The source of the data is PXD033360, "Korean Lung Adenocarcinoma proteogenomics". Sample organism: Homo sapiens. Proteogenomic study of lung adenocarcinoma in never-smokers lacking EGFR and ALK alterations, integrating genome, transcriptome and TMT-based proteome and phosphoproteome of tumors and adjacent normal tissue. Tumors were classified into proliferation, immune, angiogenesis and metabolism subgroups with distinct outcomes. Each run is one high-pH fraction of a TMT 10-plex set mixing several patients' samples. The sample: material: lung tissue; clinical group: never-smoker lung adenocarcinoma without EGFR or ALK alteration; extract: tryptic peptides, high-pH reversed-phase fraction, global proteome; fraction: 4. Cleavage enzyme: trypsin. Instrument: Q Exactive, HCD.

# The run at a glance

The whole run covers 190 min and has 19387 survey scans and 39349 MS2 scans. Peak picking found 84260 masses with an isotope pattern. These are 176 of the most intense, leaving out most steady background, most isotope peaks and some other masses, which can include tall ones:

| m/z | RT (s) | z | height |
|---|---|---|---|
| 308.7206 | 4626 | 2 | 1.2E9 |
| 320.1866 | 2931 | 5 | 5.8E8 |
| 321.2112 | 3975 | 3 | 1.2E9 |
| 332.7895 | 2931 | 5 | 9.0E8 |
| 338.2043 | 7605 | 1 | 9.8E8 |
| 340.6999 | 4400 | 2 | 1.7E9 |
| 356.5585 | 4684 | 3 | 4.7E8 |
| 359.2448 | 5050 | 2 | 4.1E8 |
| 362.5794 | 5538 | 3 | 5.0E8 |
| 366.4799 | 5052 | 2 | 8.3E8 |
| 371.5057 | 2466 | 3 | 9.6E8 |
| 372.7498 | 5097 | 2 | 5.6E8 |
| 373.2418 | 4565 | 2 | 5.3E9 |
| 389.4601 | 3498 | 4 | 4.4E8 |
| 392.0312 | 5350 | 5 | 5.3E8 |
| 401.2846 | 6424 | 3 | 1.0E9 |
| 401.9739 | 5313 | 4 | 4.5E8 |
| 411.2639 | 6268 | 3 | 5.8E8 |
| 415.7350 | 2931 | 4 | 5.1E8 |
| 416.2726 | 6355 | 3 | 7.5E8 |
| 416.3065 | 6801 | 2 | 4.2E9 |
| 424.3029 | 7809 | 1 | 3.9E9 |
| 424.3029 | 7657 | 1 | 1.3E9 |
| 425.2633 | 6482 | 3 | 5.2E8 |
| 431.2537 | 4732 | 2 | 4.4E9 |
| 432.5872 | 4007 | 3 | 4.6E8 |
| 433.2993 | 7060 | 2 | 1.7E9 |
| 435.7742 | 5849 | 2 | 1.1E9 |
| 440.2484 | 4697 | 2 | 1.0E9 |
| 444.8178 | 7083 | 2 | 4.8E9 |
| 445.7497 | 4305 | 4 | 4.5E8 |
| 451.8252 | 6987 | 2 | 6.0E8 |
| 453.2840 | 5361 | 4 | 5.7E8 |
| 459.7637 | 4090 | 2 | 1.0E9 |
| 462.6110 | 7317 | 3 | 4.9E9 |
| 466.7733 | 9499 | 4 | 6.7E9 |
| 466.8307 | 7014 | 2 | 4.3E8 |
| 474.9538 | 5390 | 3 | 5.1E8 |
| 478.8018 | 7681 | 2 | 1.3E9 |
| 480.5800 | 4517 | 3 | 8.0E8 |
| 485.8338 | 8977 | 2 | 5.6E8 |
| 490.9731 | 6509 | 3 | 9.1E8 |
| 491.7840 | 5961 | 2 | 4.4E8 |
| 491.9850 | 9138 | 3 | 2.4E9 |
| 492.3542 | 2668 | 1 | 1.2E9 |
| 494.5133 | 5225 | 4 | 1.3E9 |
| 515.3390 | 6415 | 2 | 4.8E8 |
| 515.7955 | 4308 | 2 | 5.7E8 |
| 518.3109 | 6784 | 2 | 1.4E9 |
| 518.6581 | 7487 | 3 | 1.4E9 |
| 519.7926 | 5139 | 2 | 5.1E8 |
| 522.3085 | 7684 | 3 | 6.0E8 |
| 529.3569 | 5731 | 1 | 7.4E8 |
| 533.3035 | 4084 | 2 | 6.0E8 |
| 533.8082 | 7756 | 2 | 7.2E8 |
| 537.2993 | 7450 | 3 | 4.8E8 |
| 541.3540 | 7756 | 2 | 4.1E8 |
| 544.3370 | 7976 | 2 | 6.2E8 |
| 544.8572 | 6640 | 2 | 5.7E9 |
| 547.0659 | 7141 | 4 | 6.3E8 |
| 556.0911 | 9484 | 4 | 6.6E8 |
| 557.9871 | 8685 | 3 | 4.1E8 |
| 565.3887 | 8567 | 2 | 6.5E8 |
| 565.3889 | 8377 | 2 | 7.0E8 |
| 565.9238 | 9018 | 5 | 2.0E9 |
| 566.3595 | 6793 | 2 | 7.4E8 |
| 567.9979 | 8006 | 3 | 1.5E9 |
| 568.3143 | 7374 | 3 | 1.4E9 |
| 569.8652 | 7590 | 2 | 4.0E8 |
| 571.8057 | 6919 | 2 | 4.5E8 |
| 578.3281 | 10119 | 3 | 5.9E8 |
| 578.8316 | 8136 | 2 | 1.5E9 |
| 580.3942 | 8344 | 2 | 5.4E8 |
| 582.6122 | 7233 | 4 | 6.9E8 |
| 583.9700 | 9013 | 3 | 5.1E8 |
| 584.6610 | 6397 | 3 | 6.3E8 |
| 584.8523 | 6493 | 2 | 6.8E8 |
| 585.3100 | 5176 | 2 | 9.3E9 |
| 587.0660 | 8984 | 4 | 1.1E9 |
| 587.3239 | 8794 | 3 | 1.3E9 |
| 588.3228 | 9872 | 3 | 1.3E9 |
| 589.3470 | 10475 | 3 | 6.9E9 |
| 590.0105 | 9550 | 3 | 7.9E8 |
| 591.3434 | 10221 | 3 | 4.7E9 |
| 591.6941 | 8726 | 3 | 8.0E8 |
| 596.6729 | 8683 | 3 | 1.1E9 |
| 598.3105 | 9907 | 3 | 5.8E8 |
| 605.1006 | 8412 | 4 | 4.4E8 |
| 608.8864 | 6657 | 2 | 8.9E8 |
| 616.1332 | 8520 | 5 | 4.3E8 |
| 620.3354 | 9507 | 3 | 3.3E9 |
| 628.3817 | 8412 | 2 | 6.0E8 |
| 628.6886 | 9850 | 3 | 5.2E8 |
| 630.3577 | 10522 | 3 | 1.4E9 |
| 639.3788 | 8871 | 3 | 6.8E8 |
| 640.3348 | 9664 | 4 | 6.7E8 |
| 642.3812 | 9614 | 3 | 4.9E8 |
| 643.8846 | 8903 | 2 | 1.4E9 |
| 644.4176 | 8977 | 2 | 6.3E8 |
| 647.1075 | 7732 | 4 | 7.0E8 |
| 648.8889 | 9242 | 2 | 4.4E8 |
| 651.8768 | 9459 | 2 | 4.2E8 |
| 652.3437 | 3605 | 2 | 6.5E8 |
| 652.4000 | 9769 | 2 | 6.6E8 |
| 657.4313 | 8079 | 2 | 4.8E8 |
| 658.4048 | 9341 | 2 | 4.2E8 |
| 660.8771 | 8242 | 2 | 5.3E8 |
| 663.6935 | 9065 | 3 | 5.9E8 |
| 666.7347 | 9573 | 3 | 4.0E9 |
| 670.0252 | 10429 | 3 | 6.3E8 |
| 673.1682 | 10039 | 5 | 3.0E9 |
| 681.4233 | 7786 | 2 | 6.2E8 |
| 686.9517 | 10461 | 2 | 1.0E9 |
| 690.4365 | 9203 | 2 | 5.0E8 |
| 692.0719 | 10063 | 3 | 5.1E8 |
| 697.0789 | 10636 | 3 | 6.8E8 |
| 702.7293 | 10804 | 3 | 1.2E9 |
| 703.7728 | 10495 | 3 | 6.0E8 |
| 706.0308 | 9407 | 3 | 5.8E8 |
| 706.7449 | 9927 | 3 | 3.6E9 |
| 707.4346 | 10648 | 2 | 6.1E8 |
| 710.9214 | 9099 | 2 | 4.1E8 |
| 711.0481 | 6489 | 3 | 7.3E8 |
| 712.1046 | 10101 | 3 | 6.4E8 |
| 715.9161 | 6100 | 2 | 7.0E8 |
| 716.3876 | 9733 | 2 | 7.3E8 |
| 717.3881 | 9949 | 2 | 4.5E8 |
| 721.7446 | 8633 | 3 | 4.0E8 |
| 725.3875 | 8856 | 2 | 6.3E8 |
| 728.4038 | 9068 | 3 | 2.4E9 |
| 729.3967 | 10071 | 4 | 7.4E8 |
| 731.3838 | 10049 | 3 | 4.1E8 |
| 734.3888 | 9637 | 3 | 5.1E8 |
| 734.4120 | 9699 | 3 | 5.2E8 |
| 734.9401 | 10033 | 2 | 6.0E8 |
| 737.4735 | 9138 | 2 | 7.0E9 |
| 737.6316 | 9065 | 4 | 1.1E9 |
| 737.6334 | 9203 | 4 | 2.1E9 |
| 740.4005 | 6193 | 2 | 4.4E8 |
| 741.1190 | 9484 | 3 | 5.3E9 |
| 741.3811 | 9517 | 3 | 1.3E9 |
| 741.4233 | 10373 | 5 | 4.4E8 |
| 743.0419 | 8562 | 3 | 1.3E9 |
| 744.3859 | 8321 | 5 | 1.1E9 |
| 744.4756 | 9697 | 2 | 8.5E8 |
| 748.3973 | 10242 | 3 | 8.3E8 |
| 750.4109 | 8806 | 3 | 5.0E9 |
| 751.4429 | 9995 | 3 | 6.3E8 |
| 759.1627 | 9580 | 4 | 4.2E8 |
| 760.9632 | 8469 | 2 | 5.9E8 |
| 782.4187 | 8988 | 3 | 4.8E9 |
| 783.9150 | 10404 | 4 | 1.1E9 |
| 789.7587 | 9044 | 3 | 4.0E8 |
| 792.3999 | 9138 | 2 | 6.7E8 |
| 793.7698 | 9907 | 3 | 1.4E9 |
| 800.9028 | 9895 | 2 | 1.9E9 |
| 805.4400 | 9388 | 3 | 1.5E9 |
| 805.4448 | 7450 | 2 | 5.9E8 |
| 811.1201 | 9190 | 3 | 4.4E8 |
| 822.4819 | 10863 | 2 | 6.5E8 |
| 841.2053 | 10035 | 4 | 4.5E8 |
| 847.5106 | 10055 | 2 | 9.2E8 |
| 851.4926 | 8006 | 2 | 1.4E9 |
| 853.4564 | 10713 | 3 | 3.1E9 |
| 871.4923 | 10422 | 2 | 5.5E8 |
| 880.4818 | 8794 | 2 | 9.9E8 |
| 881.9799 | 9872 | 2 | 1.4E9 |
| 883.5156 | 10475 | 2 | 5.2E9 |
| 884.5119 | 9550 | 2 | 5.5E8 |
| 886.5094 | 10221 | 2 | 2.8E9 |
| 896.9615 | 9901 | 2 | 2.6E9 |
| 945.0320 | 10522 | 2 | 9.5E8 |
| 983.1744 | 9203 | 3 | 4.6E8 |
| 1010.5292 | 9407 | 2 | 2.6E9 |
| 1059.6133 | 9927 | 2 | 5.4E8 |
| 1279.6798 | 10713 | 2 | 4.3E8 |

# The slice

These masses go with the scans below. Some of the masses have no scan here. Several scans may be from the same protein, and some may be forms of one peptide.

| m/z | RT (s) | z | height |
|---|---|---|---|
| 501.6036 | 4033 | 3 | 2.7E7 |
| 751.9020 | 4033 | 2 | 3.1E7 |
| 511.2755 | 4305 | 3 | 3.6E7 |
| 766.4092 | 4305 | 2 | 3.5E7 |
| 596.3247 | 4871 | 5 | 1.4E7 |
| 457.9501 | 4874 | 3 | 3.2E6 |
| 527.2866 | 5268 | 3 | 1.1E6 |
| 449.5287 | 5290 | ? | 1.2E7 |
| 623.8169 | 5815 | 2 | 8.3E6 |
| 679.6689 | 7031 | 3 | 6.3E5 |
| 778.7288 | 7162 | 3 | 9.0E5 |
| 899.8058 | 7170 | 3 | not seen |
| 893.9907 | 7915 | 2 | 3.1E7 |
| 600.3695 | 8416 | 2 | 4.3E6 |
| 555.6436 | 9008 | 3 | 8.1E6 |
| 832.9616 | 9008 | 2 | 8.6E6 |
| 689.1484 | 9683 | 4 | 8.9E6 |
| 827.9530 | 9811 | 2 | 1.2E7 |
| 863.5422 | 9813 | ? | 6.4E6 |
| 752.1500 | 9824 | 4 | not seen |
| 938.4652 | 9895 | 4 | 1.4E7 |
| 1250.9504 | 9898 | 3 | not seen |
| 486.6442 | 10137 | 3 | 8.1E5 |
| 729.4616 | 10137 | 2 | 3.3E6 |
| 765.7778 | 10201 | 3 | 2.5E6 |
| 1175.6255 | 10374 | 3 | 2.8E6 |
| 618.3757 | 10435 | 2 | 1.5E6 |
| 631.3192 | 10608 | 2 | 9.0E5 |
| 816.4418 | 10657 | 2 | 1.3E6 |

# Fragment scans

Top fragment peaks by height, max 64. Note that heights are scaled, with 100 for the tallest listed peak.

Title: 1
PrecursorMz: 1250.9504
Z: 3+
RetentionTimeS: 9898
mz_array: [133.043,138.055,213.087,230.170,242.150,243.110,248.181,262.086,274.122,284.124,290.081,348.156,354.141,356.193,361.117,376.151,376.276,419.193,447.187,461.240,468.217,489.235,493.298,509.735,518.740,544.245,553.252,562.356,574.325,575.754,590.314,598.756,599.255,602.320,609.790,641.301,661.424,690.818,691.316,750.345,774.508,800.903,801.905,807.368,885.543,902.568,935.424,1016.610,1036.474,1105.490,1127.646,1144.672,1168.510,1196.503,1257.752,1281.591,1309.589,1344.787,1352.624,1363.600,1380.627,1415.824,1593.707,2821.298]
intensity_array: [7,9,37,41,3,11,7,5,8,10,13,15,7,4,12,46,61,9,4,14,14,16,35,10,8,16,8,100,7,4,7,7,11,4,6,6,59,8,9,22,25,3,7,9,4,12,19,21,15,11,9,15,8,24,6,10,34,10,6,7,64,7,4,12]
Match: (tmt)-YM(ox)NC(cam)GQTC(cam)IAPDYILC(cam)EASLQNQIVWK(tmt) via the M+1 peak
Confidence: 0.75
Next best: (tmt)-YMNC(cam)GQTC(cam)IAP(ox)DYILC(cam)EASLQNQIVWK(tmt) via the M+1 peak (0.05); (tmt)-YM(ox)N(deam)C(cam)GQTC(cam)IAPDYILC(cam)EASLQNQIVWK(tmt) (0.05)
Protein: Aldehyde dehydrogenase family 3 member A2 (ALDH3A2, P51648)
Ions assigned (top candidate): 133.043 -> imm C(cam), 230.170 -> intact tag, 284.124 -> int(APD), 356.193 -> int(LQN), 361.117 -> int(C(cam)EA), 376.151 -> int(PDY), 376.276 -> y1+, 447.187 -> int(APDY), 489.235 -> int(PDYI), 562.356 -> y2+, 590.314 -> b3-CH4SO+, 602.320 -> int(PDYIL), 661.424 -> y3+, 750.345 -> b4-CH4SO+, 774.508 -> y4+, 807.368 -> b5-CH4SO+, 885.543 -> y5-NH3+, 902.568 -> y5+, 935.424 -> b6-CH4SO+, 1016.610 -> y6+, 1036.474 -> b7-CH4SO+, 1127.646 -> y7-NH3+, 1144.672 -> y7+, 1196.503 -> b8-CH4SO+, 1257.752 -> y8+, 1309.589 -> b9-CH4SO+, 1344.787 -> y9+, 1380.627 -> b10-CH4SO+, 1415.824 -> y10+

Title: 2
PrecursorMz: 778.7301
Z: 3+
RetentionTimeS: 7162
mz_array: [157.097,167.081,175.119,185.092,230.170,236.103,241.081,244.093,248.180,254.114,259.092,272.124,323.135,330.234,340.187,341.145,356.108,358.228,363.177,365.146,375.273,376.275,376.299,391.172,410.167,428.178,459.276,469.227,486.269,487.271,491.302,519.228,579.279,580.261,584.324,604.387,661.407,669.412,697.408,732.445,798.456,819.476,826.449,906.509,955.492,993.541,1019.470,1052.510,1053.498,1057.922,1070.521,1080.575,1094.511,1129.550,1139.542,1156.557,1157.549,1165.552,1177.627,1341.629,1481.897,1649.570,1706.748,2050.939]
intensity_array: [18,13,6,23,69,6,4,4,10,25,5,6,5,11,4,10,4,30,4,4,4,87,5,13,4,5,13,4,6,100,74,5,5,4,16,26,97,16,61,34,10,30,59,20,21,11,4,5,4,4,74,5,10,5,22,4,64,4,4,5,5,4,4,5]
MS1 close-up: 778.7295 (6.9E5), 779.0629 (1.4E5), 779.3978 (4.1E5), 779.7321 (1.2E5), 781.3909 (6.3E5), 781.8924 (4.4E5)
Match: (tmt)-QEPLEEDSPSSSSAGLDK(tmt)
Confidence: 0.99
Protein: Fos-related antigen 2 (FOSL2, P15408)
Ions assigned: 157.097 -> int(SP-CO), 167.081 -> int(SP-H2O), 185.092 -> int(SP), 230.170 -> intact tag, 241.081 -> int(EE-H2O), 254.114 -> int(SPS-H2O), 259.092 -> int(EE), 272.124 -> int(SPS), 330.234 -> a1+, 340.187 -> int(EPL), 358.228 -> b1+, 376.275 -> y1+, 459.276 -> a2+, 469.227 -> int(EPLE), 487.271 -> b2+, 491.302 -> y2+, 584.324 -> b3+, 604.387 -> y3+, 661.407 -> y4+, 669.412 -> a4+, 697.408 -> b4+, 732.445 -> y5+, 798.456 -> a5+, 819.476 -> y6+, 826.449 -> b5+, 906.509 -> y7+, 955.492 -> b6+, 993.541 -> y8+, 1052.510 -> b7-H2O+, 1053.498 -> b7-NH3+, 1070.521 -> b7+, 1080.575 -> y9+, 1129.550 -> a8+, 1139.542 -> b8-H2O+, 1157.549 -> b8+, 1177.627 -> y10+, 1341.629 -> b10+

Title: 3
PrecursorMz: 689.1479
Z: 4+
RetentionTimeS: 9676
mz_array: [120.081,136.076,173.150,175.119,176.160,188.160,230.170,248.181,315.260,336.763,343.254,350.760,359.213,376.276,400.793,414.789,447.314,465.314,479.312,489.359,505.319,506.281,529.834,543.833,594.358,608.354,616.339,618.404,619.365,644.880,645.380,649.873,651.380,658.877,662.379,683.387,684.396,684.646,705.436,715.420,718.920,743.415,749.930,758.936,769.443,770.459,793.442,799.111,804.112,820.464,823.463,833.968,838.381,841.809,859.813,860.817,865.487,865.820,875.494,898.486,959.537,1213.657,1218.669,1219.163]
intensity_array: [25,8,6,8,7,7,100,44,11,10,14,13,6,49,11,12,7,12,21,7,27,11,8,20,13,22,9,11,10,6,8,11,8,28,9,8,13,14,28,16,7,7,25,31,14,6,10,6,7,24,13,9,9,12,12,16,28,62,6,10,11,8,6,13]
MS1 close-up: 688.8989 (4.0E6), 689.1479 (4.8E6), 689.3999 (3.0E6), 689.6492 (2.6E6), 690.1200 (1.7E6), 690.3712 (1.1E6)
Match: (tmt)-LK(tmt)QEEETLSFIRDSLEK(tmt) via the M+1 peak
Confidence: 0.99
Protein: Exocyst complex component 7 (EXOC7, Q9UPT5)
Ions assigned: 120.081 -> imm F, 230.170 -> intact tag, 315.260 -> a1+, 343.254 -> b1+, 350.760 -> b2++, 376.276 -> y1+, 414.789 -> b3++, 479.312 -> b4++, 505.319 -> y2+, 543.833 -> b5++, 608.354 -> b6++, 618.404 -> y3+, 649.873 -> b7-H2O++, 658.877 -> b7++, 662.379 -> y9++, 683.387 -> b13+++, 684.396 -> precursor-H2O++++, 684.646 -> precursor-NH3++++, 705.436 -> y4+, 715.420 -> b8++, 718.920 -> y10++, 749.930 -> b9-H2O++, 758.936 -> b9++, 769.443 -> y11++, 804.112 -> y16+++, 820.464 -> y5+, 823.463 -> b10-H2O++, 833.968 -> y12++, 898.486 -> y13++, 959.537 -> y6-NH3+

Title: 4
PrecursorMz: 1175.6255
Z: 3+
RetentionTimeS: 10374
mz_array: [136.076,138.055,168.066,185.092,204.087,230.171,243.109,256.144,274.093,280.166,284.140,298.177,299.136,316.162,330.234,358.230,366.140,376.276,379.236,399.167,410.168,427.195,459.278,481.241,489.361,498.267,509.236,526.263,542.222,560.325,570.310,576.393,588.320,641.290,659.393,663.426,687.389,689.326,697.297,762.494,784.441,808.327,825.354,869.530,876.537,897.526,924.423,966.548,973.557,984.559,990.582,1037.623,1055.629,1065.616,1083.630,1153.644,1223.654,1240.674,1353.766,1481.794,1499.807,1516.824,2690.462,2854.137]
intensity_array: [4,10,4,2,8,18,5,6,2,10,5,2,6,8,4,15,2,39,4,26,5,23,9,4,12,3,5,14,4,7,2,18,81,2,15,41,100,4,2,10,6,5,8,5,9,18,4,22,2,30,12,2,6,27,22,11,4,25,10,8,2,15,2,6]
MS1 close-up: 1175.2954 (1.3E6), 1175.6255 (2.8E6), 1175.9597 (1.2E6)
Match: (tmt)-QTEVPLSVPWDPSNQVYLSYNNVSSLK(tmt) via the M+2 peak
Confidence: 0.98
Protein: Acyl-coenzyme A thioesterase 11 (ACOT11, Q8WXI4)
Ions assigned: 136.076 -> imm Y, 185.092 -> int(PS), 230.171 -> intact tag, 243.109 -> int(NQ), 256.144 -> int(PW-CO), 280.166 -> int(PLS-H2O), 284.140 -> int(PW), 298.177 -> int(PLS), 299.136 -> int(PSN), 330.234 -> a1+, 358.230 -> b1+, 376.276 -> y1+, 399.167 -> int(PWD), 427.195 -> int(PSNQ), 459.278 -> b2+, 489.361 -> y2+, 526.263 -> int(PSNQV), 560.325 -> a3+, 570.310 -> b3-H2O+, 576.393 -> y3+, 588.320 -> b3+, 659.393 -> a4+, 663.426 -> y4+, 687.389 -> b4+, 689.326 -> int(PSNQVY), 697.297 -> int(PWDPSN), 762.494 -> y5+, 784.441 -> b5+, 869.530 -> a6+, 876.537 -> y6+, 897.526 -> b6+, 966.548 -> b7-H2O+, 973.557 -> y7-NH3+, 984.559 -> b7+, 990.582 -> y7+, 1055.629 -> a8+, 1065.616 -> b8-H2O+, 1083.630 -> b8+, 1153.644 -> y8+, 1223.654 -> y9-NH3+, 1240.674 -> y9+, 1353.766 -> y10+, 1481.794 -> b11+, 1499.807 -> y11-NH3+, 1516.824 -> y11+

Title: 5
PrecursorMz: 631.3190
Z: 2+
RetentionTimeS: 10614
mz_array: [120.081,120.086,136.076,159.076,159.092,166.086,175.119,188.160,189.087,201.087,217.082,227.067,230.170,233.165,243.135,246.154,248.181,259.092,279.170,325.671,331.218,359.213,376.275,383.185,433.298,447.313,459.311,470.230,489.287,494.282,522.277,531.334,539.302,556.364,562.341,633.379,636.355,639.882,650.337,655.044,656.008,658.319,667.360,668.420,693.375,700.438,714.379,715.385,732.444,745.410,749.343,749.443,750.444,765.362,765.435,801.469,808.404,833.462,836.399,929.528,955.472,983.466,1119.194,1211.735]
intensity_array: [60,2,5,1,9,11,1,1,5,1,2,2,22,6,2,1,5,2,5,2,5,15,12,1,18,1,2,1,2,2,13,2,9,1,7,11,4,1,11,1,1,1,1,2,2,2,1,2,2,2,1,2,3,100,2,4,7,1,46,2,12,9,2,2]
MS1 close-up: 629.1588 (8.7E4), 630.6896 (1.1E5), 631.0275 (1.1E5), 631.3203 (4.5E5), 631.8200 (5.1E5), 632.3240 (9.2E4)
Match: (tmt)-EYQDAFLF
Confidence: 0.99
Protein: RuvB-like 2 (RUVBL2, Q9Y230)
Ions assigned: 120.081 -> imm F, 136.076 -> imm Y, 166.086 -> y1+, 230.170 -> intact tag, 279.170 -> y2+, 331.218 -> a1+, 359.213 -> b1+, 494.282 -> a2+, 522.277 -> b2+, 650.337 -> b3+, 765.362 -> b4+, 808.404 -> a5+, 836.399 -> b5+, 955.472 -> a6+, 983.466 -> b6+

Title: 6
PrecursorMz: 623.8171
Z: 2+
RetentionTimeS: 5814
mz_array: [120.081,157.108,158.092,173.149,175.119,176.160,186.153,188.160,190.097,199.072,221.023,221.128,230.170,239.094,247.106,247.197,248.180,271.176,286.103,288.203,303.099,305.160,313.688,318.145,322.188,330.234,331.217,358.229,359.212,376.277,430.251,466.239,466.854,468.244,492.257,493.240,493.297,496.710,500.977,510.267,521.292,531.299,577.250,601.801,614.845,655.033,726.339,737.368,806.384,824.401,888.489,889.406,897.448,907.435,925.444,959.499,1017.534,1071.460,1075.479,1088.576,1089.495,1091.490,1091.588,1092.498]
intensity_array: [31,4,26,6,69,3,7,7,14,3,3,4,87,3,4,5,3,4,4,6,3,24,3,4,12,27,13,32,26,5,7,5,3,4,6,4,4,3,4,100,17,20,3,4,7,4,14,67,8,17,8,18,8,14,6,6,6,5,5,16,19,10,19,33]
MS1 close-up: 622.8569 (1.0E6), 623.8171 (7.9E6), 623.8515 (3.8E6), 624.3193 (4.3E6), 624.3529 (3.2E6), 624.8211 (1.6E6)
Match: (tmt)-QYTDSTFR
Confidence: 0.99
Protein: Ceruloplasmin (CP, P00450)
Ions assigned: 120.081 -> imm F, 157.108 -> y1-H2O+, 158.092 -> y1-NH3+, 175.119 -> y1+, 230.170 -> intact tag, 305.160 -> y2-NH3+, 322.188 -> y2+, 330.234 -> a1+, 358.229 -> b1+, 492.257 -> y4-H2O+, 493.240 -> y4-NH3+, 493.297 -> a2+, 510.267 -> y4+, 521.292 -> b2+, 726.339 -> y6+, 737.368 -> b4+, 806.384 -> b5-H2O+, 824.401 -> b5+, 889.406 -> y7+, 897.448 -> a6+, 907.435 -> b6-H2O+, 925.444 -> b6+

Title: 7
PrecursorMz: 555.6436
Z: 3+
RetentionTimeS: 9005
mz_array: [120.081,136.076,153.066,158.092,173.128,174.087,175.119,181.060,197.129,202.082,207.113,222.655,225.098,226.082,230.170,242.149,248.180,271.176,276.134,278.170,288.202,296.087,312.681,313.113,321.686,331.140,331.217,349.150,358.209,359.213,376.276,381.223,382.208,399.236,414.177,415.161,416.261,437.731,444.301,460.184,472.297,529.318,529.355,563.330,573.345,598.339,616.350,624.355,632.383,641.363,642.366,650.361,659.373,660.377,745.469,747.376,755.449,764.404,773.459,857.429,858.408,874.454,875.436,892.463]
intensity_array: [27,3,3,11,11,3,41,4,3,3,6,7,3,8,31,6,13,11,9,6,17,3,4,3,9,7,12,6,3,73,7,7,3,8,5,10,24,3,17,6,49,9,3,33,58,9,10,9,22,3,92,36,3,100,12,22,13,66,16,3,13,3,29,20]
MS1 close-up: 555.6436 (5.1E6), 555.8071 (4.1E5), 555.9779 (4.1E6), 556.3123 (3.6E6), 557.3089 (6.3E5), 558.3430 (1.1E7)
Match: (tmt)-EITSLQNSFQLR
Confidence: 0.99
Protein: Sarcolemmal membrane-associated protein (SLMAP, Q14BN4)
Ions assigned: 120.081 -> imm F, 158.092 -> y1-NH3+, 174.087 -> int(NS-CO), 175.119 -> y1+, 202.082 -> int(NS), 230.170 -> intact tag, 242.149 -> int(LQ), 271.176 -> y2-NH3+, 276.134 -> int(FQ), 288.202 -> y2+, 331.140 -> int(NSF-H2O), 331.217 -> a1+, 349.150 -> int(NSF), 359.213 -> b1+, 399.236 -> y3-NH3+, 416.261 -> y3+, 437.731 -> y7-H2O++, 444.301 -> a2+, 472.297 -> b2+, 563.330 -> y4+, 573.345 -> b3+, 632.383 -> a4+, 642.366 -> b4-H2O+, 650.361 -> y5+, 660.377 -> b4+, 745.469 -> a5+, 747.376 -> y6-NH3+, 755.449 -> b5-H2O+, 764.404 -> y6+, 773.459 -> b5+, 874.454 -> y7-H2O+, 875.436 -> y7-NH3+, 892.463 -> y7+

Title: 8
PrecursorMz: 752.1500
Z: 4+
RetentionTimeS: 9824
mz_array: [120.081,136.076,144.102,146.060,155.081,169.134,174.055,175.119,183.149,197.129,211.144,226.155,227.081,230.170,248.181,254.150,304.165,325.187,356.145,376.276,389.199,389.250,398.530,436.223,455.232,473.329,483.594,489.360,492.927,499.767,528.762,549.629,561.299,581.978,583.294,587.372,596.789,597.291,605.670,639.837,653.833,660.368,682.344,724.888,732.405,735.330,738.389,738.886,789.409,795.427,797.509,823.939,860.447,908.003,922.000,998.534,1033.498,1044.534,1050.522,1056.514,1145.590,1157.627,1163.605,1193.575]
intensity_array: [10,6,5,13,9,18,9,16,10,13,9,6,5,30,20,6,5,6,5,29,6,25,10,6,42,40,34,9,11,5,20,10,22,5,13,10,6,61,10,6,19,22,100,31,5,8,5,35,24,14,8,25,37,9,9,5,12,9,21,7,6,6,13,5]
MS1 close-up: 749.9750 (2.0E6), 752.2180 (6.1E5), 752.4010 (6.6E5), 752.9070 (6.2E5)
Match: (tmt)-ERGPEEEHLGILGPVIW(kyn)AEVGDTIR
Confidence: 0.90
Protein: Ceruloplasmin (CP, P00450)
Ions assigned: 155.081 -> int(GP), 169.134 -> int(PV-CO), 175.119 -> y1+, 197.129 -> int(PV), 230.170 -> intact tag, 254.150 -> int(GPV), 304.165 -> int(IW(kyn)), 356.145 -> int(PEE), 389.250 -> y3+, 398.530 -> b8+++, 436.223 -> b9+++, 455.232 -> b10+++, 492.927 -> b11+++, 528.762 -> b7++, 549.629 -> b13+++, 561.299 -> y5+, 581.978 -> b14+++, 597.291 -> b8++, 653.833 -> b9++, 660.368 -> y6+, 682.344 -> b10++, 735.330 -> int(PEEEHL), 738.886 -> b11++, 789.409 -> y7+, 795.427 -> b12++, 823.939 -> b13++, 860.447 -> y8+, 922.000 -> b15++, 1033.498 -> y9-NH3+, 1050.522 -> y9+, 1056.514 -> b7+, 1145.590 -> y10-H2O+, 1163.605 -> y10+, 1193.575 -> b8+

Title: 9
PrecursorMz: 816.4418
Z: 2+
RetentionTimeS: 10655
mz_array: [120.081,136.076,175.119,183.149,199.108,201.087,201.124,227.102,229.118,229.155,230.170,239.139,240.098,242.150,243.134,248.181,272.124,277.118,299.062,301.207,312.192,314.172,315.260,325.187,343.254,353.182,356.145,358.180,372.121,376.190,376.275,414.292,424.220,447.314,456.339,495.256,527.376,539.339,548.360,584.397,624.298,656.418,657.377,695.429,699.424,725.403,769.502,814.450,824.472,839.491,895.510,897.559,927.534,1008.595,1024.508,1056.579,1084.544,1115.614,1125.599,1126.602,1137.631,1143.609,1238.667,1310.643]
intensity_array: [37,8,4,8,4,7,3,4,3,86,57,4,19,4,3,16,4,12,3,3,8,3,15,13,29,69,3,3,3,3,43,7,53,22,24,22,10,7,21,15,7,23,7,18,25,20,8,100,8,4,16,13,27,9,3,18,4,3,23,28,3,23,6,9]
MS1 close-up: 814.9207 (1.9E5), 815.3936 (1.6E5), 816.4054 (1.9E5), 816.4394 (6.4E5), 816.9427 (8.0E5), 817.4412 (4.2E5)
Match: (tmt)-ILQDDIESLM(ox)PI
Confidence: 0.99
Protein: NAD-dependent malic enzyme, mitochondrial (ME2, P23368)
Ions assigned: 229.155 -> y2+, 230.170 -> intact tag, 312.192 -> y3-CH4SO+, 315.260 -> a1+, 343.254 -> b1+, 358.180 -> y3-H2O+, 376.190 -> y3+, 456.339 -> b2+, 584.397 -> b3+, 699.424 -> b4+, 814.450 -> b5+, 927.534 -> b6+, 1056.579 -> b7+, 1115.614 -> a8+, 1125.599 -> b8-H2O+, 1126.602 -> b8-H2O+ M+1, 1143.609 -> b8+

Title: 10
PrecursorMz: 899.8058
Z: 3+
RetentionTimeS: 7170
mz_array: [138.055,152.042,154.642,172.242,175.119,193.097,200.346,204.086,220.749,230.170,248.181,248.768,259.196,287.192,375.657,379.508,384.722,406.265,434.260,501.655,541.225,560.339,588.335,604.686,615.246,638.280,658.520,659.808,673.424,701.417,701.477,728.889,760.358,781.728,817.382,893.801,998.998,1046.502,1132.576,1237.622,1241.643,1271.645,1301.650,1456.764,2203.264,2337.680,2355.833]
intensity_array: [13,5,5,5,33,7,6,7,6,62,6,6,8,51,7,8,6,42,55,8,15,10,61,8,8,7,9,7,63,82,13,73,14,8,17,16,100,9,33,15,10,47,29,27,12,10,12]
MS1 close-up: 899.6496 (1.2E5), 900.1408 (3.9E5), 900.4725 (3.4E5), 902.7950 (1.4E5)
Match: (tmt)-GFPGLP(ox)GPSGEPGK(tmt)QGPSGASGER
Confidence: 0.35
Next best: none of these (0.65)
Protein: Collagen alpha-1(I) chain (COL1A1, P02452), if the peptide is right
Ions assigned: 175.119 -> y1+, 230.170 -> intact tag, 259.196 -> a1+, 287.192 -> b1+, 406.265 -> a2+, 434.260 -> b2+, 541.225 -> int(P(ox)GPSGE), 560.339 -> a4+, 588.335 -> b4+, 673.424 -> a5+, 701.417 -> b5+, 728.889 -> y13++, 760.358 -> y8+, 817.382 -> y9+, 893.801 -> precursor-H2O+++, 998.998 -> y19++, 1132.576 -> y22++, 1241.643 -> b11+, 1456.764 -> y13+

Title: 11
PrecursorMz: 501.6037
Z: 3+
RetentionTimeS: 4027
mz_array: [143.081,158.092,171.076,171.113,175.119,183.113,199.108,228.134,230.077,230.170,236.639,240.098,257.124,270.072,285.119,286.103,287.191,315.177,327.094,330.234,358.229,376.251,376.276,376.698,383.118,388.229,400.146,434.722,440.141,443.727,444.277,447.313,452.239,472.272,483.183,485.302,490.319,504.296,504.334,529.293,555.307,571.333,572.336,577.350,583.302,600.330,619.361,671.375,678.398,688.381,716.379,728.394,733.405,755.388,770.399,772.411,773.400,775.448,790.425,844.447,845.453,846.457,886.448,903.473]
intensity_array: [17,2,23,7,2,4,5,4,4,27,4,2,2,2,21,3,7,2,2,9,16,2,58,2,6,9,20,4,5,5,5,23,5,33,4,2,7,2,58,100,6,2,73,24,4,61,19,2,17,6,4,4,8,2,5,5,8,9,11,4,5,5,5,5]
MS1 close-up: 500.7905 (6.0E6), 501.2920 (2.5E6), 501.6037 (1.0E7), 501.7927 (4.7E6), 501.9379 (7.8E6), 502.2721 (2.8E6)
Match: (tmt)-GANGAP(ox)GNDGAK(tmt)
Confidence: 0.90
Protein: Collagen alpha-1(I) chain (COL1A1, P02452)
Ions assigned: 143.081 -> int(P(ox)G-CO), 171.076 -> int(P(ox)G), 230.077 -> int(ND), 230.170 -> intact tag, 285.119 -> int(P(ox)GN), 287.191 -> b1+, 330.234 -> a2+, 358.229 -> b2+, 376.276 -> y1+, 400.146 -> int(P(ox)GND), 443.727 -> y7-NH3++, 444.277 -> a3+, 447.313 -> y2+, 452.239 -> y7++, 472.272 -> b3+, 504.334 -> y3+, 529.293 -> b4+, 572.336 -> a5+, 583.302 -> b5-NH3+, 600.330 -> b5+, 619.361 -> y4+, 716.379 -> y5-NH3+, 733.405 -> y5+, 770.399 -> b7+, 772.411 -> y6-H2O+, 773.400 -> y6-NH3+, 790.425 -> y6+, 886.448 -> y7-NH3+, 903.473 -> y7+

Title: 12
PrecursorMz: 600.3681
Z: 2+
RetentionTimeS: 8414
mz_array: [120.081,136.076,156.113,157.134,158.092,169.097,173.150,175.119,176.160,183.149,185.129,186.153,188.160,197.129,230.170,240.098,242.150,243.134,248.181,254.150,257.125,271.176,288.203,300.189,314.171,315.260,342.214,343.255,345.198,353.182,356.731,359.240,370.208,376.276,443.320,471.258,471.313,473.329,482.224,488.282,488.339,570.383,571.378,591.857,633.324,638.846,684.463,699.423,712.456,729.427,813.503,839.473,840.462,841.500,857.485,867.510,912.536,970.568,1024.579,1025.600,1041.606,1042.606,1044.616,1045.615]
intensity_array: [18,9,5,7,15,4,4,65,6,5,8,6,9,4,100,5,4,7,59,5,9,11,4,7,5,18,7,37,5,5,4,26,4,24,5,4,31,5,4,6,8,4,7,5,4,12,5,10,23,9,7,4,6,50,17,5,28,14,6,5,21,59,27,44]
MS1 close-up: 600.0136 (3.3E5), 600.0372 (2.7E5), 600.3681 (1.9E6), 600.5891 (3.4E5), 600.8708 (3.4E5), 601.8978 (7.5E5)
Match: (tmt)-LQQLEALR
Confidence: 0.99
Protein: Aldehyde dehydrogenase family 3 member A2 (ALDH3A2, P51648)
Ions assigned: 157.134 -> int(AL-CO), 158.092 -> y1-NH3+, 175.119 -> y1+, 185.129 -> int(AL), 230.170 -> intact tag, 242.150 -> int(QL), 243.134 -> int(LE), 257.125 -> int(QQ), 271.176 -> y2-NH3+, 288.203 -> y2+, 314.171 -> int(LEA), 315.260 -> a1+, 342.214 -> y3-NH3+, 343.255 -> b1+, 359.240 -> y3+, 370.208 -> int(QQL), 443.320 -> a2+, 471.258 -> y4-NH3+, 471.313 -> b2+, 488.282 -> y4+, 571.378 -> a3+, 591.857 -> precursor-NH3++, 684.463 -> a4+, 712.456 -> b4+, 729.427 -> y6+, 813.503 -> a5+, 839.473 -> y7-H2O+, 840.462 -> y7-NH3+, 841.500 -> b5+, 857.485 -> y7+, 912.536 -> b6+

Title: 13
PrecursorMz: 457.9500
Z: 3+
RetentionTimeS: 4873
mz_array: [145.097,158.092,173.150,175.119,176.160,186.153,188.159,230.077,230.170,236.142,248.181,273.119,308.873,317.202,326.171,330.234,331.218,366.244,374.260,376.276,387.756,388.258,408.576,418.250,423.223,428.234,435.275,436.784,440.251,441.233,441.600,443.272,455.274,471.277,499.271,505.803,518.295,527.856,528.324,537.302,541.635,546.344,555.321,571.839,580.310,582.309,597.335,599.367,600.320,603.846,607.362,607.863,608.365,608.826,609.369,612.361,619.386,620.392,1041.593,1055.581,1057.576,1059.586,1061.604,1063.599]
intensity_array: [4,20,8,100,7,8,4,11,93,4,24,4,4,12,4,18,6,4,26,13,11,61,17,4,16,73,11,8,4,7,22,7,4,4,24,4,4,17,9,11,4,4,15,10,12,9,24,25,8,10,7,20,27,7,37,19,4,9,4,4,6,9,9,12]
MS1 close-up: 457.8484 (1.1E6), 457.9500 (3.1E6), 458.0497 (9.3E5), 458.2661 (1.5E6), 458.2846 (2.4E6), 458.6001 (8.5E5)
Match: (tmt)-STK(tmt)PPLDR
Confidence: 0.98
Protein: Lymphocyte cytosolic protein 2 (LCP2, Q13094)
Ions assigned: 158.092 -> y1-NH3+, 175.119 -> y1+, 230.170 -> intact tag, 273.119 -> y2-NH3+, 317.202 -> b1+, 326.171 -> int(PLD), 388.258 -> b3++, 418.250 -> b2+, 423.223 -> int(PPLD), 436.784 -> b4++, 528.324 -> y7++, 580.310 -> y5-NH3+, 597.335 -> y5+, 599.367 -> b7++

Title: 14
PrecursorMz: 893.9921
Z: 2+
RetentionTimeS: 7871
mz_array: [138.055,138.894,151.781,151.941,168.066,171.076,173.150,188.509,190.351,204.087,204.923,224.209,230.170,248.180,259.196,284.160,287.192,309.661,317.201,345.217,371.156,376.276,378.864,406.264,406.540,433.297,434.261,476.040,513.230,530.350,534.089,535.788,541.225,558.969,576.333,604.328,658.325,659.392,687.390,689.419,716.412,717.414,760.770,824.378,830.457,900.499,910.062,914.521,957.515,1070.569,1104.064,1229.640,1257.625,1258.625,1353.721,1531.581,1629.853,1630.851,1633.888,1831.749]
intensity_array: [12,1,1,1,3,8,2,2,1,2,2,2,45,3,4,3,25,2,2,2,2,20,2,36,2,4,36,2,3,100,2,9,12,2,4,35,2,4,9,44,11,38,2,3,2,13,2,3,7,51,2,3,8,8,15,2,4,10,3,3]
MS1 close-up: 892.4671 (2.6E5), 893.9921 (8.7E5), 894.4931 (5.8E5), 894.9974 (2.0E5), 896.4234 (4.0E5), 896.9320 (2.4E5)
Match: (tmt)-GFP(ox)GLP(ox)GPSGEPGK(tmt)
Confidence: 0.75
Next best: none of these (0.25)
Protein: Collagen alpha-1(I) chain (COL1A1, P02452) (or a close relative), if the peptide is right
Ions assigned: 171.076 -> int(P(ox)G), 230.170 -> intact tag, 259.196 -> a1+, 284.160 -> int(P(ox)GL), 287.192 -> b1+, 371.156 -> int(PSGE), 376.276 -> y1+, 406.264 -> a2+, 433.297 -> y2+, 434.261 -> b2+, 530.350 -> y3+, 535.788 -> y9++, 541.225 -> int(P(ox)GPSGE), 576.333 -> a4+, 604.328 -> b4+, 659.392 -> y4+, 689.419 -> a5+, 716.412 -> y5+, 717.414 -> b5+, 830.457 -> b6+, 900.499 -> y7+, 957.515 -> y8+, 1070.569 -> y9+, 1229.640 -> a11+, 1257.625 -> b11+, 1258.625 -> b11+ M+1, 1353.721 -> y12+

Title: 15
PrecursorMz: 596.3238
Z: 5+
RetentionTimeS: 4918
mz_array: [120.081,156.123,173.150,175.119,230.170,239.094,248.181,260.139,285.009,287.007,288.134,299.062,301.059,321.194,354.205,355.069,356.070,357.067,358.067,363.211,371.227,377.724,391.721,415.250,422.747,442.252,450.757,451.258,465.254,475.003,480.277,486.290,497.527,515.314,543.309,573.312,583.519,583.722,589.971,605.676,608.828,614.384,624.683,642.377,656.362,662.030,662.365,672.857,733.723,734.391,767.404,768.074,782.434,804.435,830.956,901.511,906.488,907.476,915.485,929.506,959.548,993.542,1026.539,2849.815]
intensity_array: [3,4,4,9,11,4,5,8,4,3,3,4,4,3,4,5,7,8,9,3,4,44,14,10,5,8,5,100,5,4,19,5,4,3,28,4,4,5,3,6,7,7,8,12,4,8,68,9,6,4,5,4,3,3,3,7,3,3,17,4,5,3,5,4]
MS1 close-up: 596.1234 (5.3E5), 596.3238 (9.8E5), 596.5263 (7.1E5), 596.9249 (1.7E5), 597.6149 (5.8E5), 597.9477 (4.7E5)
Match: (tmt)-GQAGVM(ox)GFP(ox)GP(ox)K(tmt)GAAGEP(ox)GK(tmt)AGER
Confidence: 0.70
Next best: none of these (0.30)
Protein: Collagen alpha-1(I) chain (COL1A1, P02452), if the peptide is right
Ions assigned: 120.081 -> imm F, 175.119 -> y1+, 230.170 -> intact tag, 415.250 -> b2+, 480.277 -> y7++, 486.290 -> b3+, 515.314 -> a4+, 543.309 -> b4+, 573.312 -> y9++, 583.519 -> precursor-CH4SO^5, 583.722 -> precursor-CH4SO^5 M+1, 605.676 -> y14+++, 608.828 -> y10++, 614.384 -> a5+, 624.683 -> y15+++, 642.377 -> b5+, 662.365 -> y16+++, 672.857 -> y12++, 782.434 -> b7-CH4SO+, 929.506 -> b8-CH4SO+, 959.548 -> y7+

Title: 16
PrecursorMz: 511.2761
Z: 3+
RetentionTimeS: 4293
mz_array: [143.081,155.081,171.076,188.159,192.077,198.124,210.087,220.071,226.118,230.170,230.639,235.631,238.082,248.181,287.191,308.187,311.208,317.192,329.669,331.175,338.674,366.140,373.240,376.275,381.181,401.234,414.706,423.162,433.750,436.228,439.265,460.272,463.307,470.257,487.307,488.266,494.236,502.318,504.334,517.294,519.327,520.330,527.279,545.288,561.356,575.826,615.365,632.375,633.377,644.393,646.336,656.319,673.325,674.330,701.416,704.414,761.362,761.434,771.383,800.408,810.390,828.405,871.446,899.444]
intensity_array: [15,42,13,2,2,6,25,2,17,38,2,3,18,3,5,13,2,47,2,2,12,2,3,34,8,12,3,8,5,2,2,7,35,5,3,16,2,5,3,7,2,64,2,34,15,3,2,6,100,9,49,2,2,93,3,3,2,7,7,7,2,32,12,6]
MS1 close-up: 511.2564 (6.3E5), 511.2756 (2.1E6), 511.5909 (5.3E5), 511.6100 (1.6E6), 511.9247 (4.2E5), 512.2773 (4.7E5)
Match: (tmt)-GNSGEPGAP(ox)GSK(tmt)
Confidence: 0.90
Protein: Collagen alpha-1(I) chain (COL1A1, P02452)
Ions assigned: 143.081 -> int(P(ox)G-CO), 155.081 -> int(PG), 171.076 -> int(P(ox)G), 226.118 -> int(PGA), 230.170 -> intact tag, 287.191 -> b1+, 308.187 -> y4-H2O++, 317.192 -> y4++, 373.240 -> a2+, 376.275 -> y1+, 401.234 -> b2+, 460.272 -> a3+, 463.307 -> y2+, 470.257 -> b3-H2O+, 488.266 -> b3+, 502.318 -> y3-H2O+, 517.294 -> a4+, 520.330 -> y3+, 527.279 -> b4-H2O+, 545.288 -> b4+, 615.365 -> y4-H2O+, 633.377 -> y4+, 646.336 -> a5+, 656.319 -> b5-H2O+, 674.330 -> b5+, 704.414 -> y5+, 761.434 -> y6+, 771.383 -> b6+, 800.408 -> a7+, 810.390 -> b7-H2O+, 828.405 -> b7+, 871.446 -> a8+, 899.444 -> b8+

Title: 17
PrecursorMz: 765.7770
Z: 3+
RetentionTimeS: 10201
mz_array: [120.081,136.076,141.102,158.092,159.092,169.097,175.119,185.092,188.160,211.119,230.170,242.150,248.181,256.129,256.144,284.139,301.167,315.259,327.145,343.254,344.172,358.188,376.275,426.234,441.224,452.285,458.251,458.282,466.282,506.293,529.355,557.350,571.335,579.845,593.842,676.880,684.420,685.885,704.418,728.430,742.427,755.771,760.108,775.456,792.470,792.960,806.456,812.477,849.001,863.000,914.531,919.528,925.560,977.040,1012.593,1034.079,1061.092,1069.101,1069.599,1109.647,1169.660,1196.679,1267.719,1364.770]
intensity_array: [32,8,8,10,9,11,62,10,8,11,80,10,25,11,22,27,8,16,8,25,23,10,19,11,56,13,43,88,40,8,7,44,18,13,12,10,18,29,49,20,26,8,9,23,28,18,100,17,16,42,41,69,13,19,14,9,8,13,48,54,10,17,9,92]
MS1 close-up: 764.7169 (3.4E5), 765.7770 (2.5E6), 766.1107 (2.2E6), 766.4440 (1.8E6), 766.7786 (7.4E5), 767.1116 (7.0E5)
Match: (tmt)-LDVFARPASPSLQLLPWR
Confidence: 0.99
Protein: RelA-associated inhibitor (PPP1R13L, Q8WUF5)
Ions assigned: 120.081 -> imm F, 141.102 -> int(PA-CO), 158.092 -> y1-NH3+, 159.092 -> imm W, 169.097 -> int(PA), 175.119 -> y1+, 185.092 -> int(SP), 230.170 -> intact tag, 242.150 -> int(LQ), 256.129 -> int(PAS), 256.144 -> int(PW-CO), 284.139 -> int(PW), 315.259 -> a1+, 343.254 -> b1+, 344.172 -> y2-NH3+, 426.234 -> int(PSLQ), 441.224 -> y3-NH3+, 452.285 -> int(QLLP), 458.251 -> y3+, 458.282 -> b2+, 466.282 -> b6++, 506.293 -> b7-NH3++, 529.355 -> a3+, 557.350 -> b3+, 571.335 -> y4+, 593.842 -> b9++, 676.880 -> b11-H2O++, 684.420 -> y5+, 685.885 -> b11++, 704.418 -> b4+, 742.427 -> b12++, 760.108 -> precursor-NH3+++, 775.456 -> b5+, 806.456 -> b13++, 812.477 -> y6+, 863.000 -> b14++, 914.531 -> b6-NH3+, 925.560 -> y7+, 977.040 -> y17++, 1012.593 -> y8+, 1109.647 -> y9+, 1169.660 -> b9-NH3+, 1196.679 -> y10+, 1267.719 -> y11+, 1364.770 -> y12+

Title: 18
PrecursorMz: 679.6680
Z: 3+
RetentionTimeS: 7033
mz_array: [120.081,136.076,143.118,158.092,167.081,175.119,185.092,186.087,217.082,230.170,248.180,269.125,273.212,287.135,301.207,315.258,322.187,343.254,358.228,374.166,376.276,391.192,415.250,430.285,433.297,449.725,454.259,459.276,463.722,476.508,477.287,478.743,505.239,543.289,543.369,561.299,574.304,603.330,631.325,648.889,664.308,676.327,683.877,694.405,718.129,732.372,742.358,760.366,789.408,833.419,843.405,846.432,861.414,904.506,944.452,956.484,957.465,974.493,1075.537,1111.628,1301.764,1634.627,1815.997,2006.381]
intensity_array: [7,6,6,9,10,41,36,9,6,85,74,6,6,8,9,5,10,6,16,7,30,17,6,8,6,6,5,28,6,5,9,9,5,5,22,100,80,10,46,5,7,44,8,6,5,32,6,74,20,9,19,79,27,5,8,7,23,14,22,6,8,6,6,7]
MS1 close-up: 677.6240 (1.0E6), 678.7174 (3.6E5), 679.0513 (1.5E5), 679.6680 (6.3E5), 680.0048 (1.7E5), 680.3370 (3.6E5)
Match: (tmt)-AGTDGETTTQGLDGLSER
Confidence: 0.99
Protein: Fructose-bisphosphate aldolase C (ALDOC, P09972)
Ions assigned: 158.092 -> y1-NH3+, 175.119 -> y1+, 186.087 -> int(QG), 217.082 -> int(TD), 230.170 -> intact tag, 273.212 -> a1+, 287.135 -> y2-NH3+, 301.207 -> b1+, 358.228 -> b2+, 374.166 -> y3-NH3+, 391.192 -> y3+, 459.276 -> b3+, 478.743 -> y9-H2O++, 543.289 -> y5-H2O+, 561.299 -> y5+, 574.304 -> b4+, 603.330 -> a5+, 631.325 -> b5+, 676.327 -> y6+, 732.372 -> a6+, 742.358 -> b6-H2O+, 760.366 -> b6+, 789.408 -> y7+, 833.419 -> a7+, 843.405 -> b7-H2O+, 846.432 -> y8+, 861.414 -> b7+, 944.452 -> b8-H2O+, 956.484 -> y9-H2O+, 957.465 -> y9-NH3+, 974.493 -> y9+, 1075.537 -> y10+

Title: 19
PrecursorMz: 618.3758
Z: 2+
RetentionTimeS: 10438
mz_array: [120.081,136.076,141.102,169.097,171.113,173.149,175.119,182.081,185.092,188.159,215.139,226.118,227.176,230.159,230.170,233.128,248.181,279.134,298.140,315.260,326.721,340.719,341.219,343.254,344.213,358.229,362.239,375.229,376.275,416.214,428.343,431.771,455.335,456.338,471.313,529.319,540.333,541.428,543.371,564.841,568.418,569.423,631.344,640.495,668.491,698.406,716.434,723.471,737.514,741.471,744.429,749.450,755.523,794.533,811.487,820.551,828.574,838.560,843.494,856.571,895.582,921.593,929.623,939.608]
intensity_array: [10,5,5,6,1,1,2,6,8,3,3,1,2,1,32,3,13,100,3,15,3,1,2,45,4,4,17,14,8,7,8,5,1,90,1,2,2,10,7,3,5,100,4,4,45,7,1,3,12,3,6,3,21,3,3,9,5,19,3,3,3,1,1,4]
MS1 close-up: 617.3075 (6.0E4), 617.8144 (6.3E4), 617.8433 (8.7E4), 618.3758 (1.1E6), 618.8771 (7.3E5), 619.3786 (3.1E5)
Match: (tmt)-LLIVSTTPY
Confidence: 0.99
Protein: RuvB-like 2 (RUVBL2, Q9Y230)
Ions assigned: 136.076 -> imm Y, 182.081 -> y1+, 227.176 -> int(LI), 230.170 -> intact tag, 279.134 -> y2+, 315.260 -> a1+, 343.254 -> b1+, 428.343 -> a2+, 456.338 -> b2+, 541.428 -> a3+, 569.423 -> b3+, 640.495 -> a4+, 668.491 -> b4+, 737.514 -> b5-H2O+, 755.523 -> b5+, 828.574 -> a6+, 838.560 -> b6-H2O+, 856.571 -> b6+, 939.608 -> b7-H2O+

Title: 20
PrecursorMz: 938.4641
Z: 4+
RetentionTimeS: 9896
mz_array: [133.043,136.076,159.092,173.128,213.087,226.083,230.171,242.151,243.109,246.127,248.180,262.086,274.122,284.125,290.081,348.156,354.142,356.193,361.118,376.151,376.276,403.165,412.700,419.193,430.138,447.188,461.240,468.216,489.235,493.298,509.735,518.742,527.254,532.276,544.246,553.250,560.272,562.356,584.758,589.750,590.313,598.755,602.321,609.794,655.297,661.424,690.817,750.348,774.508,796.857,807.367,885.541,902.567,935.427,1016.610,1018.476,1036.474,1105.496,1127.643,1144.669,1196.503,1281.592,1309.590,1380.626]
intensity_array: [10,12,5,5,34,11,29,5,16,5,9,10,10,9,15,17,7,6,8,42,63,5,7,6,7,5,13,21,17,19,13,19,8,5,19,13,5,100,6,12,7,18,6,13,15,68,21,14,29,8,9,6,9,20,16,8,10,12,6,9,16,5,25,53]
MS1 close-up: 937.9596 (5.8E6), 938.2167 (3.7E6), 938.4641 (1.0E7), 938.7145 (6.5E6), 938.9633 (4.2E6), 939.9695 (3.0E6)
Match: (tmt)-YM(ox)NC(cam)GQTC(cam)IAPDYILC(cam)EASLQNQIVWK(tmt) via the M+1 peak
Confidence: 0.45
Next best: (tmt)-YM(ox)N(deam)C(cam)GQTC(cam)IAPDYILC(cam)EASLQNQIVWK(tmt) (0.40); none of these (0.15)
Protein: Aldehyde dehydrogenase family 3 member A2 (ALDH3A2, P51648)
Ions assigned (top candidate): 133.043 -> imm C(cam), 136.076 -> imm Y, 159.092 -> imm W, 230.171 -> intact tag, 284.125 -> int(APD), 356.193 -> int(LQN), 361.118 -> int(C(cam)EA), 376.151 -> int(PDY), 376.276 -> y1+, 403.165 -> int(LC(cam)E), 447.188 -> int(APDY), 489.235 -> int(PDYI), 562.356 -> y2+, 590.313 -> b3-CH4SO+, 602.321 -> int(PDYIL), 661.424 -> y3+, 750.348 -> b4-CH4SO+, 774.508 -> y4+, 807.367 -> b5-CH4SO+, 885.541 -> y5-NH3+, 902.567 -> y5+, 935.427 -> b6-CH4SO+, 1016.610 -> y6+, 1036.474 -> b7-CH4SO+, 1127.643 -> y7-NH3+, 1144.669 -> y7+, 1196.503 -> b8-CH4SO+, 1309.590 -> b9-CH4SO+, 1380.626 -> b10-CH4SO+

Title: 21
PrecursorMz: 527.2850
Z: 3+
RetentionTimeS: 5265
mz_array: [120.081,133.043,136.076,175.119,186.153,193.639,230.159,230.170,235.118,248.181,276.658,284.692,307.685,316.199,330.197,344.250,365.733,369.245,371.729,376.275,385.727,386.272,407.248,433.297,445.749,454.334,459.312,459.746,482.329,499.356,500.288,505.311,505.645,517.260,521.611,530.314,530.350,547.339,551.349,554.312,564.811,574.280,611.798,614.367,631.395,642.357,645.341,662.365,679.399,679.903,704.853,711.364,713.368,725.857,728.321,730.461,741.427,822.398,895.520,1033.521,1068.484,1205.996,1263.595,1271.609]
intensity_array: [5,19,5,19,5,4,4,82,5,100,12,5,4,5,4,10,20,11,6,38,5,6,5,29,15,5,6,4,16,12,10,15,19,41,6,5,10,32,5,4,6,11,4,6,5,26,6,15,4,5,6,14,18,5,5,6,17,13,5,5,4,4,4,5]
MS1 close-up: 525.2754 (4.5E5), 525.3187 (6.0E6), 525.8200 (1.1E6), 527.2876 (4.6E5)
Match: (tmt)-RIC(cam)VC(cam)DNGK(tmt)
Confidence: 0.99
Protein: Collagen alpha-1(I) chain (COL1A1, P02452)
Ions assigned: 133.043 -> imm C(cam), 193.639 -> b1++, 230.170 -> intact tag, 330.197 -> b3++, 376.275 -> y1+, 386.272 -> b1+, 433.297 -> y2+, 459.746 -> b5++, 482.329 -> b2-NH3+, 499.356 -> b2+, 517.260 -> b6++, 521.611 -> precursor-NH3+++, 530.314 -> y3-NH3+, 547.339 -> y3+, 574.280 -> b7++, 631.395 -> a3+, 642.357 -> b3-NH3+, 645.341 -> y4-NH3+, 662.365 -> y4+, 741.427 -> b4-NH3+, 822.398 -> y5+, 1033.521 -> b6+

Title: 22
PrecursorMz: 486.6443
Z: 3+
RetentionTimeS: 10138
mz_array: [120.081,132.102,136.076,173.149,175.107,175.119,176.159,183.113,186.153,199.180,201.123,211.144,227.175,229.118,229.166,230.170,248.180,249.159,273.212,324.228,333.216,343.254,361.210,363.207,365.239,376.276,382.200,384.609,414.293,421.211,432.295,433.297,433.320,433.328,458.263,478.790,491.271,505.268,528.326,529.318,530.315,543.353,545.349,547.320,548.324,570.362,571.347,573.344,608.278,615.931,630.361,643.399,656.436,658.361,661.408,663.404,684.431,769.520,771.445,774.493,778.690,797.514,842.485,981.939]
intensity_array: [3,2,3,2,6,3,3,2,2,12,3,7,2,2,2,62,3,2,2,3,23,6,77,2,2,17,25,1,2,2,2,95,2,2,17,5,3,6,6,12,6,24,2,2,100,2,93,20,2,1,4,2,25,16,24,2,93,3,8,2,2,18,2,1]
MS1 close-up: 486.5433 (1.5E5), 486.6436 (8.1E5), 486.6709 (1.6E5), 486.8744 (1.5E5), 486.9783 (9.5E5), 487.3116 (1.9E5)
Match: (tmt)-MPLLLIDGK(tmt)
Confidence: 0.99
Protein: Lymphocyte cytosolic protein 2 (LCP2, Q13094)
Ions assigned: 199.180 -> int(LL-CO), 201.123 -> int(ID-CO), 211.144 -> int(PL), 227.175 -> int(LL), 229.118 -> int(ID), 230.170 -> intact tag, 324.228 -> int(PLL), 333.216 -> a1+, 361.210 -> b1+, 376.276 -> y1+, 433.297 -> y2+, 458.263 -> b2+, 530.315 -> y3-H2O+, 543.353 -> a3+, 548.324 -> y3+, 571.347 -> b3+, 643.399 -> y4-H2O+, 656.436 -> a4+, 661.408 -> y4+, 684.431 -> b4+, 769.520 -> a5+, 774.493 -> y5+, 797.514 -> b5+

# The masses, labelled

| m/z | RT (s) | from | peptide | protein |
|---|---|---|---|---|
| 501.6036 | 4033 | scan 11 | (tmt)-GANGAP(ox)GNDGAK(tmt) | COL1A1 |
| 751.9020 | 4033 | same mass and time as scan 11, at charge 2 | (tmt)-GANGAP(ox)GNDGAK(tmt) | COL1A1 |
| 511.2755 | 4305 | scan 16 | (tmt)-GNSGEPGAP(ox)GSK(tmt) | COL1A1 |
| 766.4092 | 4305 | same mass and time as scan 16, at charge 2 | (tmt)-GNSGEPGAP(ox)GSK(tmt) | COL1A1 |
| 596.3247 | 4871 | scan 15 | (tmt)-GQAGVM(ox)GFP(ox)GP(ox)K(tmt)GAAGEP(ox)GK(tmt)AGER (uncertain) | COL1A1, if the peptide is right |
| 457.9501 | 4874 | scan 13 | (tmt)-STK(tmt)PPLDR | LCP2 |
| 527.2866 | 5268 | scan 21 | (tmt)-RIC(cam)VC(cam)DNGK(tmt) | COL1A1 |
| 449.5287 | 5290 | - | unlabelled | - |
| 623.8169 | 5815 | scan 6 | (tmt)-QYTDSTFR | CP |
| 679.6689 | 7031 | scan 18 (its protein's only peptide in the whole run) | (tmt)-AGTDGETTTQGLDGLSER | ALDOC (rests on one peptide) |
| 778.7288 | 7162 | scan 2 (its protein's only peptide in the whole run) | (tmt)-QEPLEEDSPSSSSAGLDK(tmt) | FOSL2 (rests on one peptide) |
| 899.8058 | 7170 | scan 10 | (tmt)-GFPGLP(ox)GPSGEPGK(tmt)QGPSGASGER (only a guess) | COL1A1, if the peptide is right |
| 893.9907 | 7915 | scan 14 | (tmt)-GFP(ox)GLP(ox)GPSGEPGK(tmt) (uncertain) | COL1A1 (or a close relative), if the peptide is right |
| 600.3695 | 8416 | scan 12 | (tmt)-LQQLEALR | ALDH3A2 |
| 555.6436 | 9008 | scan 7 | (tmt)-EITSLQNSFQLR | SLMAP |
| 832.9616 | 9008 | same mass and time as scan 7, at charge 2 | (tmt)-EITSLQNSFQLR | SLMAP |
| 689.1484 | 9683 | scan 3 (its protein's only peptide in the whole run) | (tmt)-LK(tmt)QEEETLSFIRDSLEK(tmt) via the M+1 peak | EXOC7 (rests on one peptide) |
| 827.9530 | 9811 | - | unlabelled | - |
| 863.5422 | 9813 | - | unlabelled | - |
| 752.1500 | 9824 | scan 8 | (tmt)-ERGPEEEHLGILGPVIW(kyn)AEVGDTIR | CP |
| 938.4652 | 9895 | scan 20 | (tmt)-YM(ox)NC(cam)GQTC(cam)IAPDYILC(cam)EASLQNQIVWK(tmt) via the M+1 peak (uncertain) | ALDH3A2 |
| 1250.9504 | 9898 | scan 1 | (tmt)-YM(ox)NC(cam)GQTC(cam)IAPDYILC(cam)EASLQNQIVWK(tmt) via the M+1 peak (modification uncertain) | ALDH3A2 |
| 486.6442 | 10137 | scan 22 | (tmt)-MPLLLIDGK(tmt) | LCP2 |
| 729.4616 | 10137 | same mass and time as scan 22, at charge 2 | (tmt)-MPLLLIDGK(tmt) | LCP2 |
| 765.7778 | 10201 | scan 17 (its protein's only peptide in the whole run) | (tmt)-LDVFARPASPSLQLLPWR | PPP1R13L (rests on one peptide) |
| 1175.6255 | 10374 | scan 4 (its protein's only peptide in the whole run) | (tmt)-QTEVPLSVPWDPSNQVYLSYNNVSSLK(tmt) via the M+2 peak | ACOT11 (rests on one peptide) |
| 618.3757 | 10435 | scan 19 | (tmt)-LLIVSTTPY | RUVBL2 |
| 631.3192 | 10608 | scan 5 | (tmt)-EYQDAFLF | RUVBL2 |
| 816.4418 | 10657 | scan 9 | (tmt)-ILQDDIESLM(ox)PI | ME2 |

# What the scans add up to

- Scans 1, 12 and 20: 2 peptides of Aldehyde dehydrogenase family 3 member A2 (ALDH3A2, P51648). These scans cover residues 24-31 and 234-260 of its 485 residues.
- Scans 5 and 19: 2 peptides of RuvB-like 2 (RUVBL2, Q9Y230). These scans cover residues 354-362 and 445-452 of its 463 residues.
- Scans 6 and 8: 2 peptides of Ceruloplasmin (CP, P00450). These scans cover residues 438-462 and 786-793 of its 1065 residues.
- Scans 11, 16 and 21: 3 peptides of Collagen alpha-1(I) chain (COL1A1, P02452). These scans cover residues 59-67, 431-442 and 698-709 of its 1464 residues. Scans 10, 14 and 15 may belong here too.
- Scans 13 and 22: 2 peptides of Lymphocyte cytosolic protein 2 (LCP2, Q13094). These scans cover residues 238-245 and 508-516 of its 533 residues.